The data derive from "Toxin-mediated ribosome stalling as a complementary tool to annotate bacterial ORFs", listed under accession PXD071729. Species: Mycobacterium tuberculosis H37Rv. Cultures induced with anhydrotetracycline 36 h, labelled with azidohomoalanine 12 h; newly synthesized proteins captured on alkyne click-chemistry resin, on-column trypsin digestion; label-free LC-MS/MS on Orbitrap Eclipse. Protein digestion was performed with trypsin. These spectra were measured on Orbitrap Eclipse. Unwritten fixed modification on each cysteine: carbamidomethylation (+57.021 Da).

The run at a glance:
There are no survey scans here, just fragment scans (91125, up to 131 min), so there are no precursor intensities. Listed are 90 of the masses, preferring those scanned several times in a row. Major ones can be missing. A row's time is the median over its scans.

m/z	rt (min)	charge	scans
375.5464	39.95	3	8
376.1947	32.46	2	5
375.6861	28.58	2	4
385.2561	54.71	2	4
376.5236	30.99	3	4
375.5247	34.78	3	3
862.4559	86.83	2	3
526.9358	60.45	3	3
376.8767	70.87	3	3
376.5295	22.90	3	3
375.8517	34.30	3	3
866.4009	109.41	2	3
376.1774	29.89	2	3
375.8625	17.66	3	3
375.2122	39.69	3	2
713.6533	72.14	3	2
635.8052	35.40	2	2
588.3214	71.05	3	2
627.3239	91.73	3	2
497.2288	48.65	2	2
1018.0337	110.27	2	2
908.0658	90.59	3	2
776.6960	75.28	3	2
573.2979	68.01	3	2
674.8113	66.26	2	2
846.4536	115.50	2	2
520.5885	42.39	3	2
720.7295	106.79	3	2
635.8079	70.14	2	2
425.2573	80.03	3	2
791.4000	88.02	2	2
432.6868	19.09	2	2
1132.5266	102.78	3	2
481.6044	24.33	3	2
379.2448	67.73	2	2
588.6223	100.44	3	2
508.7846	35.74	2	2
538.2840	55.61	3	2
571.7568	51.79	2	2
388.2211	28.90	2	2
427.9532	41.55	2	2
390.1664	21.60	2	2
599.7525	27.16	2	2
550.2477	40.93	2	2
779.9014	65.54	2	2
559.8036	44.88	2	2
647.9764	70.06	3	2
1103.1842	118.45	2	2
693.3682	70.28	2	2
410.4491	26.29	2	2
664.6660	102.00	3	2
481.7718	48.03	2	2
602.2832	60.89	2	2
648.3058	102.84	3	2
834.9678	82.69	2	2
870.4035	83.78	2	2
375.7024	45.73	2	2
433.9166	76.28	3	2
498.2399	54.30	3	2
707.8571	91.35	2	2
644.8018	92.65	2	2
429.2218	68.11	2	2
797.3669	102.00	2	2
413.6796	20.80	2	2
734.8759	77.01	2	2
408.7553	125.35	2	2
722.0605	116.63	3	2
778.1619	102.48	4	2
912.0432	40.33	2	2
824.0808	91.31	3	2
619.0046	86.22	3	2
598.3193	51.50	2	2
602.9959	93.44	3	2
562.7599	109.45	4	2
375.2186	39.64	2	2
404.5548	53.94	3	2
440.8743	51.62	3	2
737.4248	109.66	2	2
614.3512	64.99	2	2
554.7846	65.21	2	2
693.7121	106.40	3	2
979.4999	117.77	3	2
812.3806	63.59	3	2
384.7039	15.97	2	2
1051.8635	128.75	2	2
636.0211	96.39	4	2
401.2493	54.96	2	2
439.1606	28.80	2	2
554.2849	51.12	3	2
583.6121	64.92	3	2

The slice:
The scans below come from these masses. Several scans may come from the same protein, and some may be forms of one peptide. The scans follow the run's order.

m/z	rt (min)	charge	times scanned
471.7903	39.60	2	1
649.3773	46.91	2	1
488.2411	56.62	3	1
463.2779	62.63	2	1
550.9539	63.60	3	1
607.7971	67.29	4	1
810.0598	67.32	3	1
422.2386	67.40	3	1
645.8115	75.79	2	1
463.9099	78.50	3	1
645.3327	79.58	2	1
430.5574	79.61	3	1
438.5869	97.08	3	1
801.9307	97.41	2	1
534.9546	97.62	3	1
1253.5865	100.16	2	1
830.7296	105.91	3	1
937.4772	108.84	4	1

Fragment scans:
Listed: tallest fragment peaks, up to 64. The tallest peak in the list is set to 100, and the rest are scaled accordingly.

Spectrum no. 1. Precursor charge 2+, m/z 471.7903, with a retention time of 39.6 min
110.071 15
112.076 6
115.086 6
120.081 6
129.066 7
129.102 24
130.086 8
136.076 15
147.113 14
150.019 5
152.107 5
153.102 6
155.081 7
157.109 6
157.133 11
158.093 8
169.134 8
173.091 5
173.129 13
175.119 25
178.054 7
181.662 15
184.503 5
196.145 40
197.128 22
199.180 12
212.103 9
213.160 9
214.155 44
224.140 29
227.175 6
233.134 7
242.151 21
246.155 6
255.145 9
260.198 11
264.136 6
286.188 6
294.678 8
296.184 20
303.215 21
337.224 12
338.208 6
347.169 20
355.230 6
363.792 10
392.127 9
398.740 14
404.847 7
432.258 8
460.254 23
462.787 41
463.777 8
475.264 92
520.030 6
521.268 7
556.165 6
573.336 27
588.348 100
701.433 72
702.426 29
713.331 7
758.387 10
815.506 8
Interpretation: QLIIGDRK (firm)
Source protein: ATP synthase subunit alpha (atpA, P9WPU7)
Assigned peaks: 588.348 is y5+ | 475.264 is y4+ | 701.433 is y6+ | 214.155 is a2+ | 462.787 is precursor-H2O++ | 224.140 is b2-H2O+ | 129.102 is y1-H2O+ | 303.215 is y2+ | 242.151 is b2+ | 398.740 is b7++ | 147.113 is y1+ | 199.180 is LI-CO internal | 337.224 is b3-H2O+ | 294.678 is y5++ | 130.086 is y1-NH3+ | 286.188 is y2-NH3+ | 338.208 is b3-NH3+ | 227.175 is LI internal

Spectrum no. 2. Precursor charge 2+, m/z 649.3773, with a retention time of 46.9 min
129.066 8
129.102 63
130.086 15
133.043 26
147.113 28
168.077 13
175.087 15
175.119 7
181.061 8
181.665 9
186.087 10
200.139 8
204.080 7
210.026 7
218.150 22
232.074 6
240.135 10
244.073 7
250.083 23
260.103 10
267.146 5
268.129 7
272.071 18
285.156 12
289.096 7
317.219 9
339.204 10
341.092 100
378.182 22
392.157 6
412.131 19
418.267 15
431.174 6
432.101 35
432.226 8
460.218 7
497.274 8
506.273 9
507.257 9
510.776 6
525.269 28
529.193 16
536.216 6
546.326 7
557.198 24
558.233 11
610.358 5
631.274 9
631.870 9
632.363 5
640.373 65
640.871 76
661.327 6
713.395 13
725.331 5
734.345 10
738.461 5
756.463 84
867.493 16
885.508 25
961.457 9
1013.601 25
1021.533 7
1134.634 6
Interpretation: QGVKEPLQTGIK (firm)
Source protein: ATP synthase subunit alpha (atpA, P9WPU7)
Assigned peaks: 756.463 is y7+ | 640.871 is precursor-NH3++ | 640.373 is precursor-H2O++ | 129.102 is y1-H2O+ | 147.113 is y1+ | 525.269 is b5-NH3+ | 885.508 is y8+ | 1013.601 is y9+ | 867.493 is y8-H2O+ | 130.086 is y1-NH3+ | 418.267 is y4+ | 168.077 is b2-H2O+ | 285.156 is b3+ | 339.204 is PLQ internal | 186.087 is b2+ | 317.219 is y3+ | 497.274 is PLQTG internal | 1021.533 is b10-NH3+ | 546.326 is y5+ | 268.129 is b3-NH3+ | 510.776 is b10-H2O++ | 610.358 is PLQTGI internal | 267.146 is b3-H2O+

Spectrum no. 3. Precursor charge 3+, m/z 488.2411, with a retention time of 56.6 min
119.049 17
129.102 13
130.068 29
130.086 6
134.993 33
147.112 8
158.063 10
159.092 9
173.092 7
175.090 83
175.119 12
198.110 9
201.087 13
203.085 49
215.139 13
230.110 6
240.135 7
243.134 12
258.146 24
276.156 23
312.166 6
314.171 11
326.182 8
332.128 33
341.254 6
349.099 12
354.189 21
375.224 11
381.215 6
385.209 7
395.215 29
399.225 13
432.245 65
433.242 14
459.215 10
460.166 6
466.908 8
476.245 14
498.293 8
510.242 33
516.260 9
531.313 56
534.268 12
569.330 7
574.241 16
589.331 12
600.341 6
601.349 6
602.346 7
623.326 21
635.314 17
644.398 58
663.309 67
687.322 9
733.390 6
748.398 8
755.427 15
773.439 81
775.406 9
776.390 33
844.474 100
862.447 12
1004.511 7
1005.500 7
Interpretation: RFETELLDHM[Oxidation]R (good)
Source protein: ATP synthase subunit alpha (atpA, P9WPU7)
Assigned peaks: 663.309 is b5+ | 776.390 is b6+ | 510.242 is y4-CH4SO+ | 395.215 is y3-CH4SO+ | 623.326 is y5-CH4SO+ | 635.314 is a5+ | 574.241 is y4+ | 175.119 is y1+ | 534.268 is b4+ | 459.215 is y3+ | 198.110 is y3-CH4SO++ | 516.260 is b4-H2O+ | 687.322 is y5+ | 748.398 is a6+ | 466.908 is precursor-CH4SO+++ | 1004.511 is b8+ | 230.110 is y3++
Apparently also in the isolation window: MAELVGVEK/2 at m/z 488.26, with 147.112 is y1+ | 203.085 is b2+ | 276.156 is y2+ | 332.128 is b3+ | 375.224 is y3+ | 432.245 is y4+ | 531.313 is y5+ | 644.398 is y6+ | 773.439 is y7+ | 844.474 is y8+

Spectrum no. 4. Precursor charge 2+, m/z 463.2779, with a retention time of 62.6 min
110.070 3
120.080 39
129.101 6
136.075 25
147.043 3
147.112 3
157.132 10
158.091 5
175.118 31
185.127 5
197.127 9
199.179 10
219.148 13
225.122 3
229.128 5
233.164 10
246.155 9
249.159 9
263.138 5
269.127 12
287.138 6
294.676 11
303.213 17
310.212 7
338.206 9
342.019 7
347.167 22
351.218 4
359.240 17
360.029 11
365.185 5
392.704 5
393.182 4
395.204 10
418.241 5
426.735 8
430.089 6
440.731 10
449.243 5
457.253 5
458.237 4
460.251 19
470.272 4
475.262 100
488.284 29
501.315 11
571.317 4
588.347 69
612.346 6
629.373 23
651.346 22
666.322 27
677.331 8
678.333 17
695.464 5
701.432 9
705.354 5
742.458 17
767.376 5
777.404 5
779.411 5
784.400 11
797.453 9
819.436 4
Against scan 1, the neutral mass is about 17.02 Da lighter. Shared peaks include scan 1's y1+, y2+, y4+, y5+, y5++ and y6+. Shifted by that mass: that scan's b2+ to 225.122.
Interpretation: [Gln->pyro-Glu]-QLIIGDRK (firm)
Source protein: ATP synthase subunit alpha (atpA, P9WPU7)
Assigned peaks: 475.262 is y4+ | 588.347 is y5+ | 303.213 is y2+ | 294.676 is y5++ | 197.127 is a2+ | 701.432 is y6+ | 338.206 is b3+ | 310.212 is a3+ | 129.101 is y1-H2O+ | 457.253 is y4-H2O+ | 229.128 is y4-H2O++ | 418.241 is y3+ | 458.237 is y4-NH3+ | 351.218 is y6++ | 571.317 is y5-NH3+ | 147.112 is y1+ | 225.122 is b2+

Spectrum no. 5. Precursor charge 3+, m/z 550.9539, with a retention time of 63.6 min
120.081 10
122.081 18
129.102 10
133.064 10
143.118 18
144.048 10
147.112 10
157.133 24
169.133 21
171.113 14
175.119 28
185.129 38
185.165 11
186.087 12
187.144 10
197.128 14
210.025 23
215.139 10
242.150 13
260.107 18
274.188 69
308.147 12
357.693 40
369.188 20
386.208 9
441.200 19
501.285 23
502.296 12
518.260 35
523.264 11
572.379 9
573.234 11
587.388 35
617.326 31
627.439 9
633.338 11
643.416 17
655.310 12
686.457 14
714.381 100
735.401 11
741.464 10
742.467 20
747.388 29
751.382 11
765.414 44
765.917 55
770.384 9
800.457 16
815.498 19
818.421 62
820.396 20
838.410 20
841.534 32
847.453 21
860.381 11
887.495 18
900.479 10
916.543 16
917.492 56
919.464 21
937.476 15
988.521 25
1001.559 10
Interpretation: LGTGGHLDSVPVEDVR (firm)
Source protein: ATP synthase subunit alpha (atpA, P9WPU7)
Assigned peaks: 714.381 is y6+ | 274.188 is y2+ | 357.693 is y6++ | 518.260 is y4+ | 617.326 is y5+ | 175.119 is y1+ | 919.464 is b10-H2O+ | 820.396 is b9-H2O+ | 838.410 is b9+ | 441.200 is PVED internal | 143.118 is a2+ | 937.476 is b10+ | 171.113 is b2+ | 523.264 is b6+ | 751.382 is b8+ | 633.338 is y11++ | 900.479 is y8+ | 386.208 is b5+

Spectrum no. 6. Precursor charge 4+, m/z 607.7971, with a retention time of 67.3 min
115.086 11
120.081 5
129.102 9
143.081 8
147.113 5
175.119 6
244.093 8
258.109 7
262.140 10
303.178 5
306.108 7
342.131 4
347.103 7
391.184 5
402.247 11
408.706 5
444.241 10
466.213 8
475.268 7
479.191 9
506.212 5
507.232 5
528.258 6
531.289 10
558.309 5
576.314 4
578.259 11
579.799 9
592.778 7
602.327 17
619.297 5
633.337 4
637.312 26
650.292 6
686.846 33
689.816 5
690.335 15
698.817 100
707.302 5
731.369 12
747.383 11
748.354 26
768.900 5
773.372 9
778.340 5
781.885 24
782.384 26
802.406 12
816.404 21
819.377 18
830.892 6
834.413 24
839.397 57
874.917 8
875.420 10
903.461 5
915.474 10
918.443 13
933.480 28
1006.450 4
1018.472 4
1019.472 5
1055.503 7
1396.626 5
Interpretation: KGFAATGGGSVVPDEHVEALDEDK (firm)
Source protein: ATP synthase subunit alpha (atpA, P9WPU7)
Assigned peaks: 698.817 is y12++ | 933.480 is b11+ | 748.354 is y13++ | 834.413 is b10+ | 816.404 is b10-H2O+ | 819.377 is y7+ | 690.335 is y6+ | 918.443 is y8+ | 115.086 is AA-CO internal | 578.259 is PDEHV internal | 747.383 is b9+ | 915.474 is b11-H2O+ | 262.140 is y2+ | 479.191 is PDEH internal | 129.102 is y1-H2O+ | 466.213 is y12+++ | 143.081 is AA internal | 592.778 is y10++ | 475.268 is b5+ | 1055.503 is y9+ | 528.258 is y9++ | 650.292 is y11++ | 147.113 is y1+ | 707.302 is PDEHVE internal | 120.081 is Imm-F | 1396.626 is y12+ | 408.706 is b10-H2O++ | 506.212 is y4+ | 689.816 is y12-H2O++ | 391.184 is y3+ | 558.309 is b6-H2O+ | 619.297 is y5+ | 342.131 is PDE internal | 576.314 is b6+ | 633.337 is b7+

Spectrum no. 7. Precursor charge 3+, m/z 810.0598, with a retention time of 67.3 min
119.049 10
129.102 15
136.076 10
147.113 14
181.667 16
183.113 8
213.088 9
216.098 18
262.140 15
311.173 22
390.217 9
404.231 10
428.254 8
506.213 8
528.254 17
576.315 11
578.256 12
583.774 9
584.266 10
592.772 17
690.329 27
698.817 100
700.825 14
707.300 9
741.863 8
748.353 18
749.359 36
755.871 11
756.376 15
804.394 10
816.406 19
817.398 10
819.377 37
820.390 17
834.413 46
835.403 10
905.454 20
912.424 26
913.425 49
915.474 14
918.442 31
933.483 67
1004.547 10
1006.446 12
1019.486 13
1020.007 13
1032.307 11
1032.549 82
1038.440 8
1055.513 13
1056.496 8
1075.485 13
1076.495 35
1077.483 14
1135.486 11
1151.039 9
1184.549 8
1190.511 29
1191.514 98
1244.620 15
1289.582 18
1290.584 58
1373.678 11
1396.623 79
Same neutral mass as scan 6, in a different charge state and at about the same time. The peaks in common include that scan's y7+, y8+, y9+, y9++, y10++, y12+, y12++ and y13++.
Interpretation: KGFAATGGGSVVPDEHVEALDEDK (firm)
Source protein: ATP synthase subunit alpha (atpA, P9WPU7)
Assigned peaks: 698.817 is y12++ | 1032.549 is b12+ | 1396.623 is y12+ | 933.483 is b11+ | 834.413 is b10+ | 819.377 is y7+ | 918.442 is y8+ | 690.329 is y6+ | 905.454 is b19++ | 816.406 is b10-H2O+ | 216.098 is TGG internal | 748.353 is y13++ | 592.772 is y10++ | 528.254 is y9++ | 129.102 is y1-H2O+ | 262.140 is y2+ | 1244.620 is b14+ | 756.376 is b16++ 13C | 147.113 is y1+ | 915.474 is b11-H2O+ | 1019.486 is b21++ | 1055.513 is y9+ | 578.256 is PDEHV internal | 1373.678 is b15+ | 576.315 is b6+ | 755.871 is b16++ | 817.398 is b10-NH3+ | 584.266 is y10-NH3++ | 804.394 is precursor-NH3+++ | 404.231 is b4+ | 583.774 is y10-H2O++ | 213.088 is PD internal | 707.300 is PDEHVE internal | 506.213 is y4+ | 1184.549 is y10+
Apparently also in the isolation window: ISQVDYYSSNAGWK/2 at m/z 809.38, with 390.217 is y3+ | 428.254 is b4+ | 749.359 is y7+ | 912.424 is y8+ | 1075.485 is y9+ | 1190.511 is y10+ | 1289.582 is y11+

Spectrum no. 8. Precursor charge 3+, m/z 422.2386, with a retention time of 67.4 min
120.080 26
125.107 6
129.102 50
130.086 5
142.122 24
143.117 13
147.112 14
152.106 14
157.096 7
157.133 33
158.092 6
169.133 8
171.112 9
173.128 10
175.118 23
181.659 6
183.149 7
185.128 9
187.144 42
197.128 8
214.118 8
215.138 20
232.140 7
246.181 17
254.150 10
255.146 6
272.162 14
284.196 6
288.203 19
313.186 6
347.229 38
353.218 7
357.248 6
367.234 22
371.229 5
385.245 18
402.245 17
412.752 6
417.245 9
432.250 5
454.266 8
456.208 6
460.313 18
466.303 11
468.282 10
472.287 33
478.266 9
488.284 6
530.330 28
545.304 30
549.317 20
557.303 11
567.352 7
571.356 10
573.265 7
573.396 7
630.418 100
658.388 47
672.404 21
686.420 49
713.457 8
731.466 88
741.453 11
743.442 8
Interpretation: VVNPLGQPIDGR (good)
Source protein: ATP synthase subunit alpha (atpA, P9WPU7)
Assigned peaks: 175.118 is y1+ | 557.303 is y5+ | 232.140 is y2+ | 158.092 is y1-NH3+ | 313.186 is b3+
Apparently also in the isolation window: LTGLITVK/2 at m/z 422.78, with 147.112 is y1+ | 215.138 is b2+ | 246.181 is y2+ | 272.162 is b3+ | 347.229 is y3+ | 385.245 is b4+ | 460.313 is y4+ | 573.396 is y5+ | 630.418 is y6+ | 731.466 is y7+

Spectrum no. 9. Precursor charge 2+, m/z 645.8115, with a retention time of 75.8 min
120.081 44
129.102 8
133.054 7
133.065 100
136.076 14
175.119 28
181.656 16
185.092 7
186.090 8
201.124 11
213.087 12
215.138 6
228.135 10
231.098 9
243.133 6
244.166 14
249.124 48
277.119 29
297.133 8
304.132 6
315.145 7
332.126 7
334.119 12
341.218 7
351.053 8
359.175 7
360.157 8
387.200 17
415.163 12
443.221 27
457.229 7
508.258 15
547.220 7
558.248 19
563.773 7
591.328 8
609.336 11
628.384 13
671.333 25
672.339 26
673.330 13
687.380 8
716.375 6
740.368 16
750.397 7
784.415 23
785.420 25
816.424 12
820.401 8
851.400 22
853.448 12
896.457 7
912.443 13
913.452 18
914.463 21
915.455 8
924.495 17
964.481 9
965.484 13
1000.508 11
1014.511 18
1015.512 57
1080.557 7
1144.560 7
Interpretation: FETELLDHMR (firm)
Source protein: ATP synthase subunit alpha (atpA, P9WPU7)
Assigned peaks: 249.124 is a2+ | 120.081 is Imm-F | 277.119 is b2+ | 175.119 is y1+ | 443.221 is y3+ | 671.333 is y5+ | 784.415 is y6+ | 914.463 is y7+ 13C | 558.248 is y4+ | 1014.511 is y8+ | 913.452 is y7+ | 360.157 is b3-H2O+ | 563.773 is y9-NH3++ | 457.229 is y7++

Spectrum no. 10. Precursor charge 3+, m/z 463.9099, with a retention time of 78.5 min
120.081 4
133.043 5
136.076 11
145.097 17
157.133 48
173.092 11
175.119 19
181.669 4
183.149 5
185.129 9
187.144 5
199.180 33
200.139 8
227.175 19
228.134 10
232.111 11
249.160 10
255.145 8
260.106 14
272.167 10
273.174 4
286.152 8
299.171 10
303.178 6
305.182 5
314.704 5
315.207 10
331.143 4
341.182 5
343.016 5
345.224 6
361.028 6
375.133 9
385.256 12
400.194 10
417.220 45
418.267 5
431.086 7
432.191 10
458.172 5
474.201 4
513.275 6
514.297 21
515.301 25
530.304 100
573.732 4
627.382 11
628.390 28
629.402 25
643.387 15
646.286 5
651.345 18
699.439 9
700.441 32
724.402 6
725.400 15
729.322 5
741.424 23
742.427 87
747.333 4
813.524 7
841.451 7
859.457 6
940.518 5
Interpretation: TAVCVDTILNQR (firm)
Source protein: ATP synthase subunit alpha (atpA, P9WPU7)
Assigned peaks: 530.304 is y4+ | 417.220 is y3+ | 175.119 is y1+ | 145.097 is a2+ | 643.387 is y5+ | 173.092 is b2+ | 432.191 is b4+ | 400.194 is y3-NH3+ | 375.133 is CVD internal | 286.152 is y2-NH3+ | 841.451 is y7-H2O+ | 513.275 is y4-NH3+ | 303.178 is y2+ | 859.457 is y7+ | 646.286 is b6+ | 729.322 is b7-H2O+ | 940.518 is y8-H2O+ | 133.043 is Imm-C(cam) | 747.333 is b7+ | 474.201 is VCVD internal | 331.143 is AVC internal
Apparently also in the isolation window: AINLELPR/2 at m/z 463.28, with 185.129 is b2+ | 299.171 is b3+ | 385.256 is y3+ | 514.297 is y4+ | 627.382 is y5+ | 741.424 is y6+

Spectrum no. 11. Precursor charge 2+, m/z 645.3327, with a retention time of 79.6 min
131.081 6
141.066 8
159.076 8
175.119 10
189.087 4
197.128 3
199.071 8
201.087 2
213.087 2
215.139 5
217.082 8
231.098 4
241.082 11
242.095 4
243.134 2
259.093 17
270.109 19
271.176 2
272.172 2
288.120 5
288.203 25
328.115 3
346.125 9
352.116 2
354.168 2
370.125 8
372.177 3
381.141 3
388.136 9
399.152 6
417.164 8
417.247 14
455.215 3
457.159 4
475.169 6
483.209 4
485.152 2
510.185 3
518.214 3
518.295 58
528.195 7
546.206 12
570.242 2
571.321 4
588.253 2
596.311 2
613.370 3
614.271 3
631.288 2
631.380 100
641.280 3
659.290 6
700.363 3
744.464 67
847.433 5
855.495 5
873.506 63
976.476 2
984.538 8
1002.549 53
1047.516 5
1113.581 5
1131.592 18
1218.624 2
Interpretation: ASEEEILTEIR (firm)
Source protein: ATP synthase subunit alpha (atpA, P9WPU7)
Assigned peaks: 631.380 is y5+ | 744.464 is y6+ | 873.506 is y7+ | 518.295 is y4+ | 1002.549 is y8+ | 288.203 is y2+ | 270.109 is b3-H2O+ | 1131.592 is y9+ | 259.093 is EE internal | 417.247 is y3+ | 546.206 is b5+ | 241.082 is EE-H2O internal | 175.119 is y1+ | 346.125 is SEE internal | 388.136 is EEE internal | 417.164 is b4+ | 199.071 is SE-H2O internal | 141.066 is b2-H2O+ | 217.082 is SE internal | 984.538 is y8-H2O+ | 159.076 is b2+ | 370.125 is EEE-H2O internal | 528.195 is b5-H2O+ | 399.152 is b4-H2O+ | 131.081 is a2+ | 475.169 is SEEE internal | 659.290 is b6+ | 1113.581 is y9-H2O+ | 288.120 is b3+ | 855.495 is y7-H2O+ | 215.139 is LT internal | 189.087 is SE-CO internal | 231.098 is TE internal | 641.280 is b6-H2O+ | 328.115 is SEE-H2O internal | 613.370 is y5-H2O+ | 372.177 is EEI internal | 518.214 is a5+ | 197.128 is LT-H2O internal | 213.087 is TE-H2O internal | 1218.624 is y10+ | 271.176 is y2-NH3+ | 354.168 is EEI-H2O internal
Apparently also in the isolation window: ELAEFEGELPR/2 at m/z 645.32, with 243.134 is b2+ | 272.172 is y2+ | 571.321 is y5+ | 700.363 is y6+ | 847.433 is y7+ | 976.476 is y8+ | 1047.516 is y9+

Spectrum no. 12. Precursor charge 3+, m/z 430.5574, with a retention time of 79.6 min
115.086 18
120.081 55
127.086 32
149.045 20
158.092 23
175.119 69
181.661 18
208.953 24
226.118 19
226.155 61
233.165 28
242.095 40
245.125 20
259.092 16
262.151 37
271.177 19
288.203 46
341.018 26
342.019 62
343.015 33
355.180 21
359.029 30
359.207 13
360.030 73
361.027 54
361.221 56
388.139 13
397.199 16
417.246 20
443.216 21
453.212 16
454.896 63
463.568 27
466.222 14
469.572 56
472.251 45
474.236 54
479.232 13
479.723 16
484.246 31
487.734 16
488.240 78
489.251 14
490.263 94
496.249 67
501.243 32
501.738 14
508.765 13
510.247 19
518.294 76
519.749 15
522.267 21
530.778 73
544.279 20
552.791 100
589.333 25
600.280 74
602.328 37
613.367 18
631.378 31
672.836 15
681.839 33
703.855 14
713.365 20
Same neutral mass as scan 11, at another charge and at about the same time. Recurring here: that scan's y1+, y2+, y3+, y4+ and y5+.
Interpretation: ASEEEILTEIR (good)
Source protein: ATP synthase subunit alpha (atpA, P9WPU7)
Assigned peaks: 518.294 is y4+ | 175.119 is y1+ | 288.203 is y2+ | 631.378 is y5+ | 158.092 is y1-NH3+ | 417.246 is y3+ | 271.177 is y2-NH3+ | 613.367 is y5-H2O+

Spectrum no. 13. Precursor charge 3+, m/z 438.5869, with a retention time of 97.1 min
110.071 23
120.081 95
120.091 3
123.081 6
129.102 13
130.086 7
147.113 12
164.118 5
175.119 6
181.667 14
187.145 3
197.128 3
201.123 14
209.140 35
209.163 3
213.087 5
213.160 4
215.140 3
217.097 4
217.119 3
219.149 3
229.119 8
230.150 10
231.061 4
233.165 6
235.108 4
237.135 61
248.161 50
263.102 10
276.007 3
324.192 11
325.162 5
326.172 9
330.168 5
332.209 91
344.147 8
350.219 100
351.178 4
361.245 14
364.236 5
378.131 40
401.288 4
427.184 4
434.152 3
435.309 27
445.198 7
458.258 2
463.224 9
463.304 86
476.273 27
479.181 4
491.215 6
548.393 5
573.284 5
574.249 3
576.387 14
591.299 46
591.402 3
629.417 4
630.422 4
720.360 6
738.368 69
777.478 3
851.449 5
Interpretation: HVLIIFDDLTK (firm)
Source protein: ATP synthase subunit alpha (atpA, P9WPU7)
Assigned peaks: 350.219 is b3+ | 120.081 is Imm-F | 332.209 is b3-H2O+ | 463.304 is b4+ | 738.368 is y6+ | 237.135 is b2+ | 248.161 is y2+ | 591.299 is y5+ | 378.131 is FDD internal | 209.140 is a2+ | 435.309 is a4+ | 476.273 is y4+ | 110.071 is Imm-H | 361.245 is y3+ | 201.123 is DL-CO internal | 576.387 is b5+ | 129.102 is y1-H2O+ | 147.113 is y1+ | 263.102 is FD internal | 230.150 is y2-H2O+ | 344.147 is DDL internal | 229.119 is DL internal | 130.086 is y1-NH3+ | 491.215 is IFDD internal | 720.360 is y6-H2O+ | 851.449 is y7+ | 573.284 is y5-H2O+ | 330.168 is DLT internal | 548.393 is a5+ | 213.160 is VL internal | 235.108 is FD-CO internal | 231.061 is DD internal | 187.145 is LT-CO internal | 215.140 is LT internal | 197.128 is LT-H2O internal | 458.258 is y4-H2O+

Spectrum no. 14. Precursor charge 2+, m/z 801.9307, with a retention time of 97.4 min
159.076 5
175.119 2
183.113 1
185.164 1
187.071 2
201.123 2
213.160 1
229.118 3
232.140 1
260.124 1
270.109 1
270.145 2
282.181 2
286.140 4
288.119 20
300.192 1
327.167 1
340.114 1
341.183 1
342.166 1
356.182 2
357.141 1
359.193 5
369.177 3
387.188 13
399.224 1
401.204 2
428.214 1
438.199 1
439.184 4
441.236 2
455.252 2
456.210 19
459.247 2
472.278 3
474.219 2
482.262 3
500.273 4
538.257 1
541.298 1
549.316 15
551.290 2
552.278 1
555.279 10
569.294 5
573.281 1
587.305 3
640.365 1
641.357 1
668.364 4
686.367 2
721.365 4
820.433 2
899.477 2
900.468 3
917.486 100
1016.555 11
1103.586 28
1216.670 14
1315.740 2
Interpretation: TGEVLSVPVGDGFLGR (firm)
Source protein: ATP synthase subunit alpha (atpA, P9WPU7)
Assigned peaks: 917.486 is y9+ | 1103.586 is y11+ | 288.119 is b3+ | 549.316 is y5+ | 1216.670 is y12+ | 387.188 is b4+ | 1016.555 is y10+ | 159.076 is b2+ | 359.193 is a4+ | 569.294 is b6-H2O+ | 286.140 is GEV internal | 500.273 is b5+ | 721.365 is y7+ | 668.364 is b7-H2O+ | 900.468 is y9-NH3+ | 229.118 is EV internal | 369.177 is b4-H2O+ | 472.278 is a5+ | 482.262 is b5-H2O+ | 587.305 is b6+ | 899.477 is y9-H2O+ | 282.181 is VLS-H2O internal | 187.071 is GE internal | 686.367 is b7+ | 820.433 is y8+ | 459.247 is y9++ | 1315.740 is y13+ | 201.123 is LS internal | 175.119 is y1+ | 232.140 is y2+ | 270.109 is b3-H2O+ | 183.113 is LS-H2O internal | 399.224 is GEVL internal | 260.124 is a3+ | 213.160 is VL internal | 185.164 is VL-CO internal | 300.192 is VLS internal

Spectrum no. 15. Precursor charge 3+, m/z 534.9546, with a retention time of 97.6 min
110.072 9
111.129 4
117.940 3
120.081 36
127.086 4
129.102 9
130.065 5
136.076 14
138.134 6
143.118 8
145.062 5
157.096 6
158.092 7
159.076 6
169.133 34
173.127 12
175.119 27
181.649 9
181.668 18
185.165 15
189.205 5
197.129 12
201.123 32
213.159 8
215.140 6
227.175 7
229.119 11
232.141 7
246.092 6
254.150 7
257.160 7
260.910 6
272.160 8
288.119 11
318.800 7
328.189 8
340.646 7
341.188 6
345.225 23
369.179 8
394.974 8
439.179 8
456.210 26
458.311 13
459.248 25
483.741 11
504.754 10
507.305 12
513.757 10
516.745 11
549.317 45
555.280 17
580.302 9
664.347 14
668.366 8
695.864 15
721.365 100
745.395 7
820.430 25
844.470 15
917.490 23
The same neutral mass as scan 14, in a different charge state and at about the same time. Recurring here: scan 14's b3+, y1+, y2+, y5+, y7+, y8+, y9+ and y9++.
Interpretation: TGEVLSVPVGDGFLGR (firm)
Source protein: ATP synthase subunit alpha (atpA, P9WPU7)
Assigned peaks: 721.365 is y7+ | 549.317 is y5+ | 120.081 is Imm-F | 169.133 is VP-CO internal | 201.123 is LS internal | 175.119 is y1+ | 820.430 is y8+ | 459.248 is y9++ | 917.490 is y9+ | 345.225 is y3+ | 185.165 is VL-CO internal | 664.347 is y6+ | 173.127 is LS-CO internal | 197.129 is VP internal | 288.119 is b3+ | 229.119 is EV internal | 129.102 is VG-CO internal | 668.366 is b7-H2O+ | 213.159 is VL internal | 369.179 is b4-H2O+ | 254.150 is PVG internal | 158.092 is y1-NH3+ | 232.141 is y2+ | 159.076 is b2+ | 157.096 is VG internal

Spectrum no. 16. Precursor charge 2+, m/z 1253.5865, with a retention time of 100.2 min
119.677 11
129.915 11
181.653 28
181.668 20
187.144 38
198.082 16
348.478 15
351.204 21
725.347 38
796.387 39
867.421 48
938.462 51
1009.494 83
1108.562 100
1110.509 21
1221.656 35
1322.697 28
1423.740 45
Interpretation: TLEEGGAM[Oxidation]DYTTIVAAAASESAGFK (good)
Source protein: ATP synthase subunit alpha (atpA, P9WPU7)
Assigned peaks: 1108.562 is y12+ | 1009.494 is y11+ | 938.462 is y10+ | 867.421 is y9+ | 1423.740 is y15+ | 796.387 is y8+ | 187.144 is a2+ | 725.347 is y7+ | 1221.656 is y13+ | 1322.697 is y14+ | 351.204 is y3+

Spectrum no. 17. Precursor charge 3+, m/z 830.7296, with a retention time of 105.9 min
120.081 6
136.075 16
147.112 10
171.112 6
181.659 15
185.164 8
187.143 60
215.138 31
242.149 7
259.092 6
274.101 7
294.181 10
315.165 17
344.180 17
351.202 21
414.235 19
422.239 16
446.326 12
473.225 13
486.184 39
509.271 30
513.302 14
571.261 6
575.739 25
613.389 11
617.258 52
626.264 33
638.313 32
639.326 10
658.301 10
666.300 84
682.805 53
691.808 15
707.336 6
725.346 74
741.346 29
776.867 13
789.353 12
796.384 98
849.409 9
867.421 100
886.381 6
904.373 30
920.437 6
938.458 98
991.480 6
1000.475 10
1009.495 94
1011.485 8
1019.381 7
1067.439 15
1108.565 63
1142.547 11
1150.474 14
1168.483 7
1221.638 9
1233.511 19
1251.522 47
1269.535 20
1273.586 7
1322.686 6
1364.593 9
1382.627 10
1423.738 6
Compared with scan 16, this peptide measures about 15.99 Da lighter. Recurring here: that scan's y8+, y9+, y10+, y11+, y12+, y13+, y14+ and y15+.
Interpretation: TLEEGGAMDYTTIVAAAASESAGFK (firm)
Source protein: ATP synthase subunit alpha (atpA, P9WPU7)
Assigned peaks: 867.421 is y9+ | 938.458 is y10+ | 796.384 is y8+ | 1009.495 is y11+ | 725.346 is y7+ | 1108.565 is y12+ | 187.143 is a2+ | 1251.522 is b12-H2O+ | 638.313 is y6+ | 215.138 is b2+ | 904.373 is b9+ | 509.271 is y5+ | 351.202 is y3+ | 1269.535 is b12+ | 344.180 is b3+ | 136.075 is Imm-Y | 422.239 is y4+ | 1067.439 is b10+ | 1150.474 is b11-H2O+ | 473.225 is b4+ | 789.353 is b8+ | 1382.627 is b13+ | 658.301 is b7+ | 147.112 is y1+ | 1000.475 is y21-H2O++ | 294.181 is y2+ | 849.409 is y9-H2O+ | 1364.593 is b13-H2O+ | 1221.638 is y13+ | 1168.483 is b11+ | 242.149 is VAA internal | 920.437 is y10-H2O+ | 120.081 is Imm-F | 1322.686 is y14+ | 991.480 is y11-H2O+ | 259.092 is EE internal | 707.336 is y7-H2O+ | 171.112 is VA internal | 1423.738 is y15+

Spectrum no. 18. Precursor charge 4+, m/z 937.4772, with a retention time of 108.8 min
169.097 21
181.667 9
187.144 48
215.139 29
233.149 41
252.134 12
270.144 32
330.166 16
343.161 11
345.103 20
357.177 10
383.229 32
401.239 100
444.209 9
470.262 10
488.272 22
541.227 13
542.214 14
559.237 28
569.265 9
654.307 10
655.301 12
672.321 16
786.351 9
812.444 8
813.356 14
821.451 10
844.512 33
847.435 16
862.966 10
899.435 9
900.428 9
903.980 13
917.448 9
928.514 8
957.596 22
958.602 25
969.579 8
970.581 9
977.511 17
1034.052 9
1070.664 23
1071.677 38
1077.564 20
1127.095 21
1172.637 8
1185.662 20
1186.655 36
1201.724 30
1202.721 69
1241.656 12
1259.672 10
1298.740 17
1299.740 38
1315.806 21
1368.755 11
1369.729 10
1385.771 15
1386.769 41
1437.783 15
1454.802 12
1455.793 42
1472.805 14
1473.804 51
Interpretation: QPQSQPM[Oxidation]PVEEQVVSIFLGTGGHLDSVPVEDVRR (good)
Source protein: ATP synthase subunit alpha (atpA, P9WPU7)
Assigned peaks: 1127.095 is y21++ | 1077.564 is y20++ | 977.511 is y18++ | 847.435 is y16++ | 813.356 is b7+ | 903.980 is y17++ | 1369.729 is y25++ | 569.265 is b5+ | 1034.052 is y19++

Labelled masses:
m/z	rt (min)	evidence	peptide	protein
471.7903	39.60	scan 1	QLIIGDRK	atpA
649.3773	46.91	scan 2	QGVKEPLQTGIK	atpA
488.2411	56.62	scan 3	RFETELLDHM[Oxidation]R	atpA
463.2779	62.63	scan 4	[Gln->pyro-Glu]-QLIIGDRK	atpA
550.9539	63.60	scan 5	LGTGGHLDSVPVEDVR	atpA
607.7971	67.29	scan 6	KGFAATGGGSVVPDEHVEALDEDK	atpA
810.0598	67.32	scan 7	KGFAATGGGSVVPDEHVEALDEDK	atpA
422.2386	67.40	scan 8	VVNPLGQPIDGR	atpA
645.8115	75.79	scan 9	FETELLDHMR	atpA
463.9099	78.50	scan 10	TAVCVDTILNQR	atpA
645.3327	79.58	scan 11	ASEEEILTEIR	atpA
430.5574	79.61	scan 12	ASEEEILTEIR	atpA
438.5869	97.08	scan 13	HVLIIFDDLTK	atpA
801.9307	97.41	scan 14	TGEVLSVPVGDGFLGR	atpA
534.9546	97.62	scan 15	TGEVLSVPVGDGFLGR	atpA
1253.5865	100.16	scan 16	TLEEGGAM[Oxidation]DYTTIVAAAASESAGFK	atpA
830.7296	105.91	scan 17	TLEEGGAMDYTTIVAAAASESAGFK	atpA
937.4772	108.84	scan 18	QPQSQPM[Oxidation]PVEEQVVSIFLGTGGHLDSVPVEDVRR	atpA

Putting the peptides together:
- Scans 1, 2, 3, 4, 5, 6, 7, 8, 9, 10, 11, 12, 13, 14, 15, 16, 17 and 18: 13 peptides of ATP synthase subunit alpha (atpA, P9WPU7). These scans cover residues 94-121, 143-154, 168-175, 179-190, 222-246, 266-276, 433-487 and 509-532 of its 549 residues.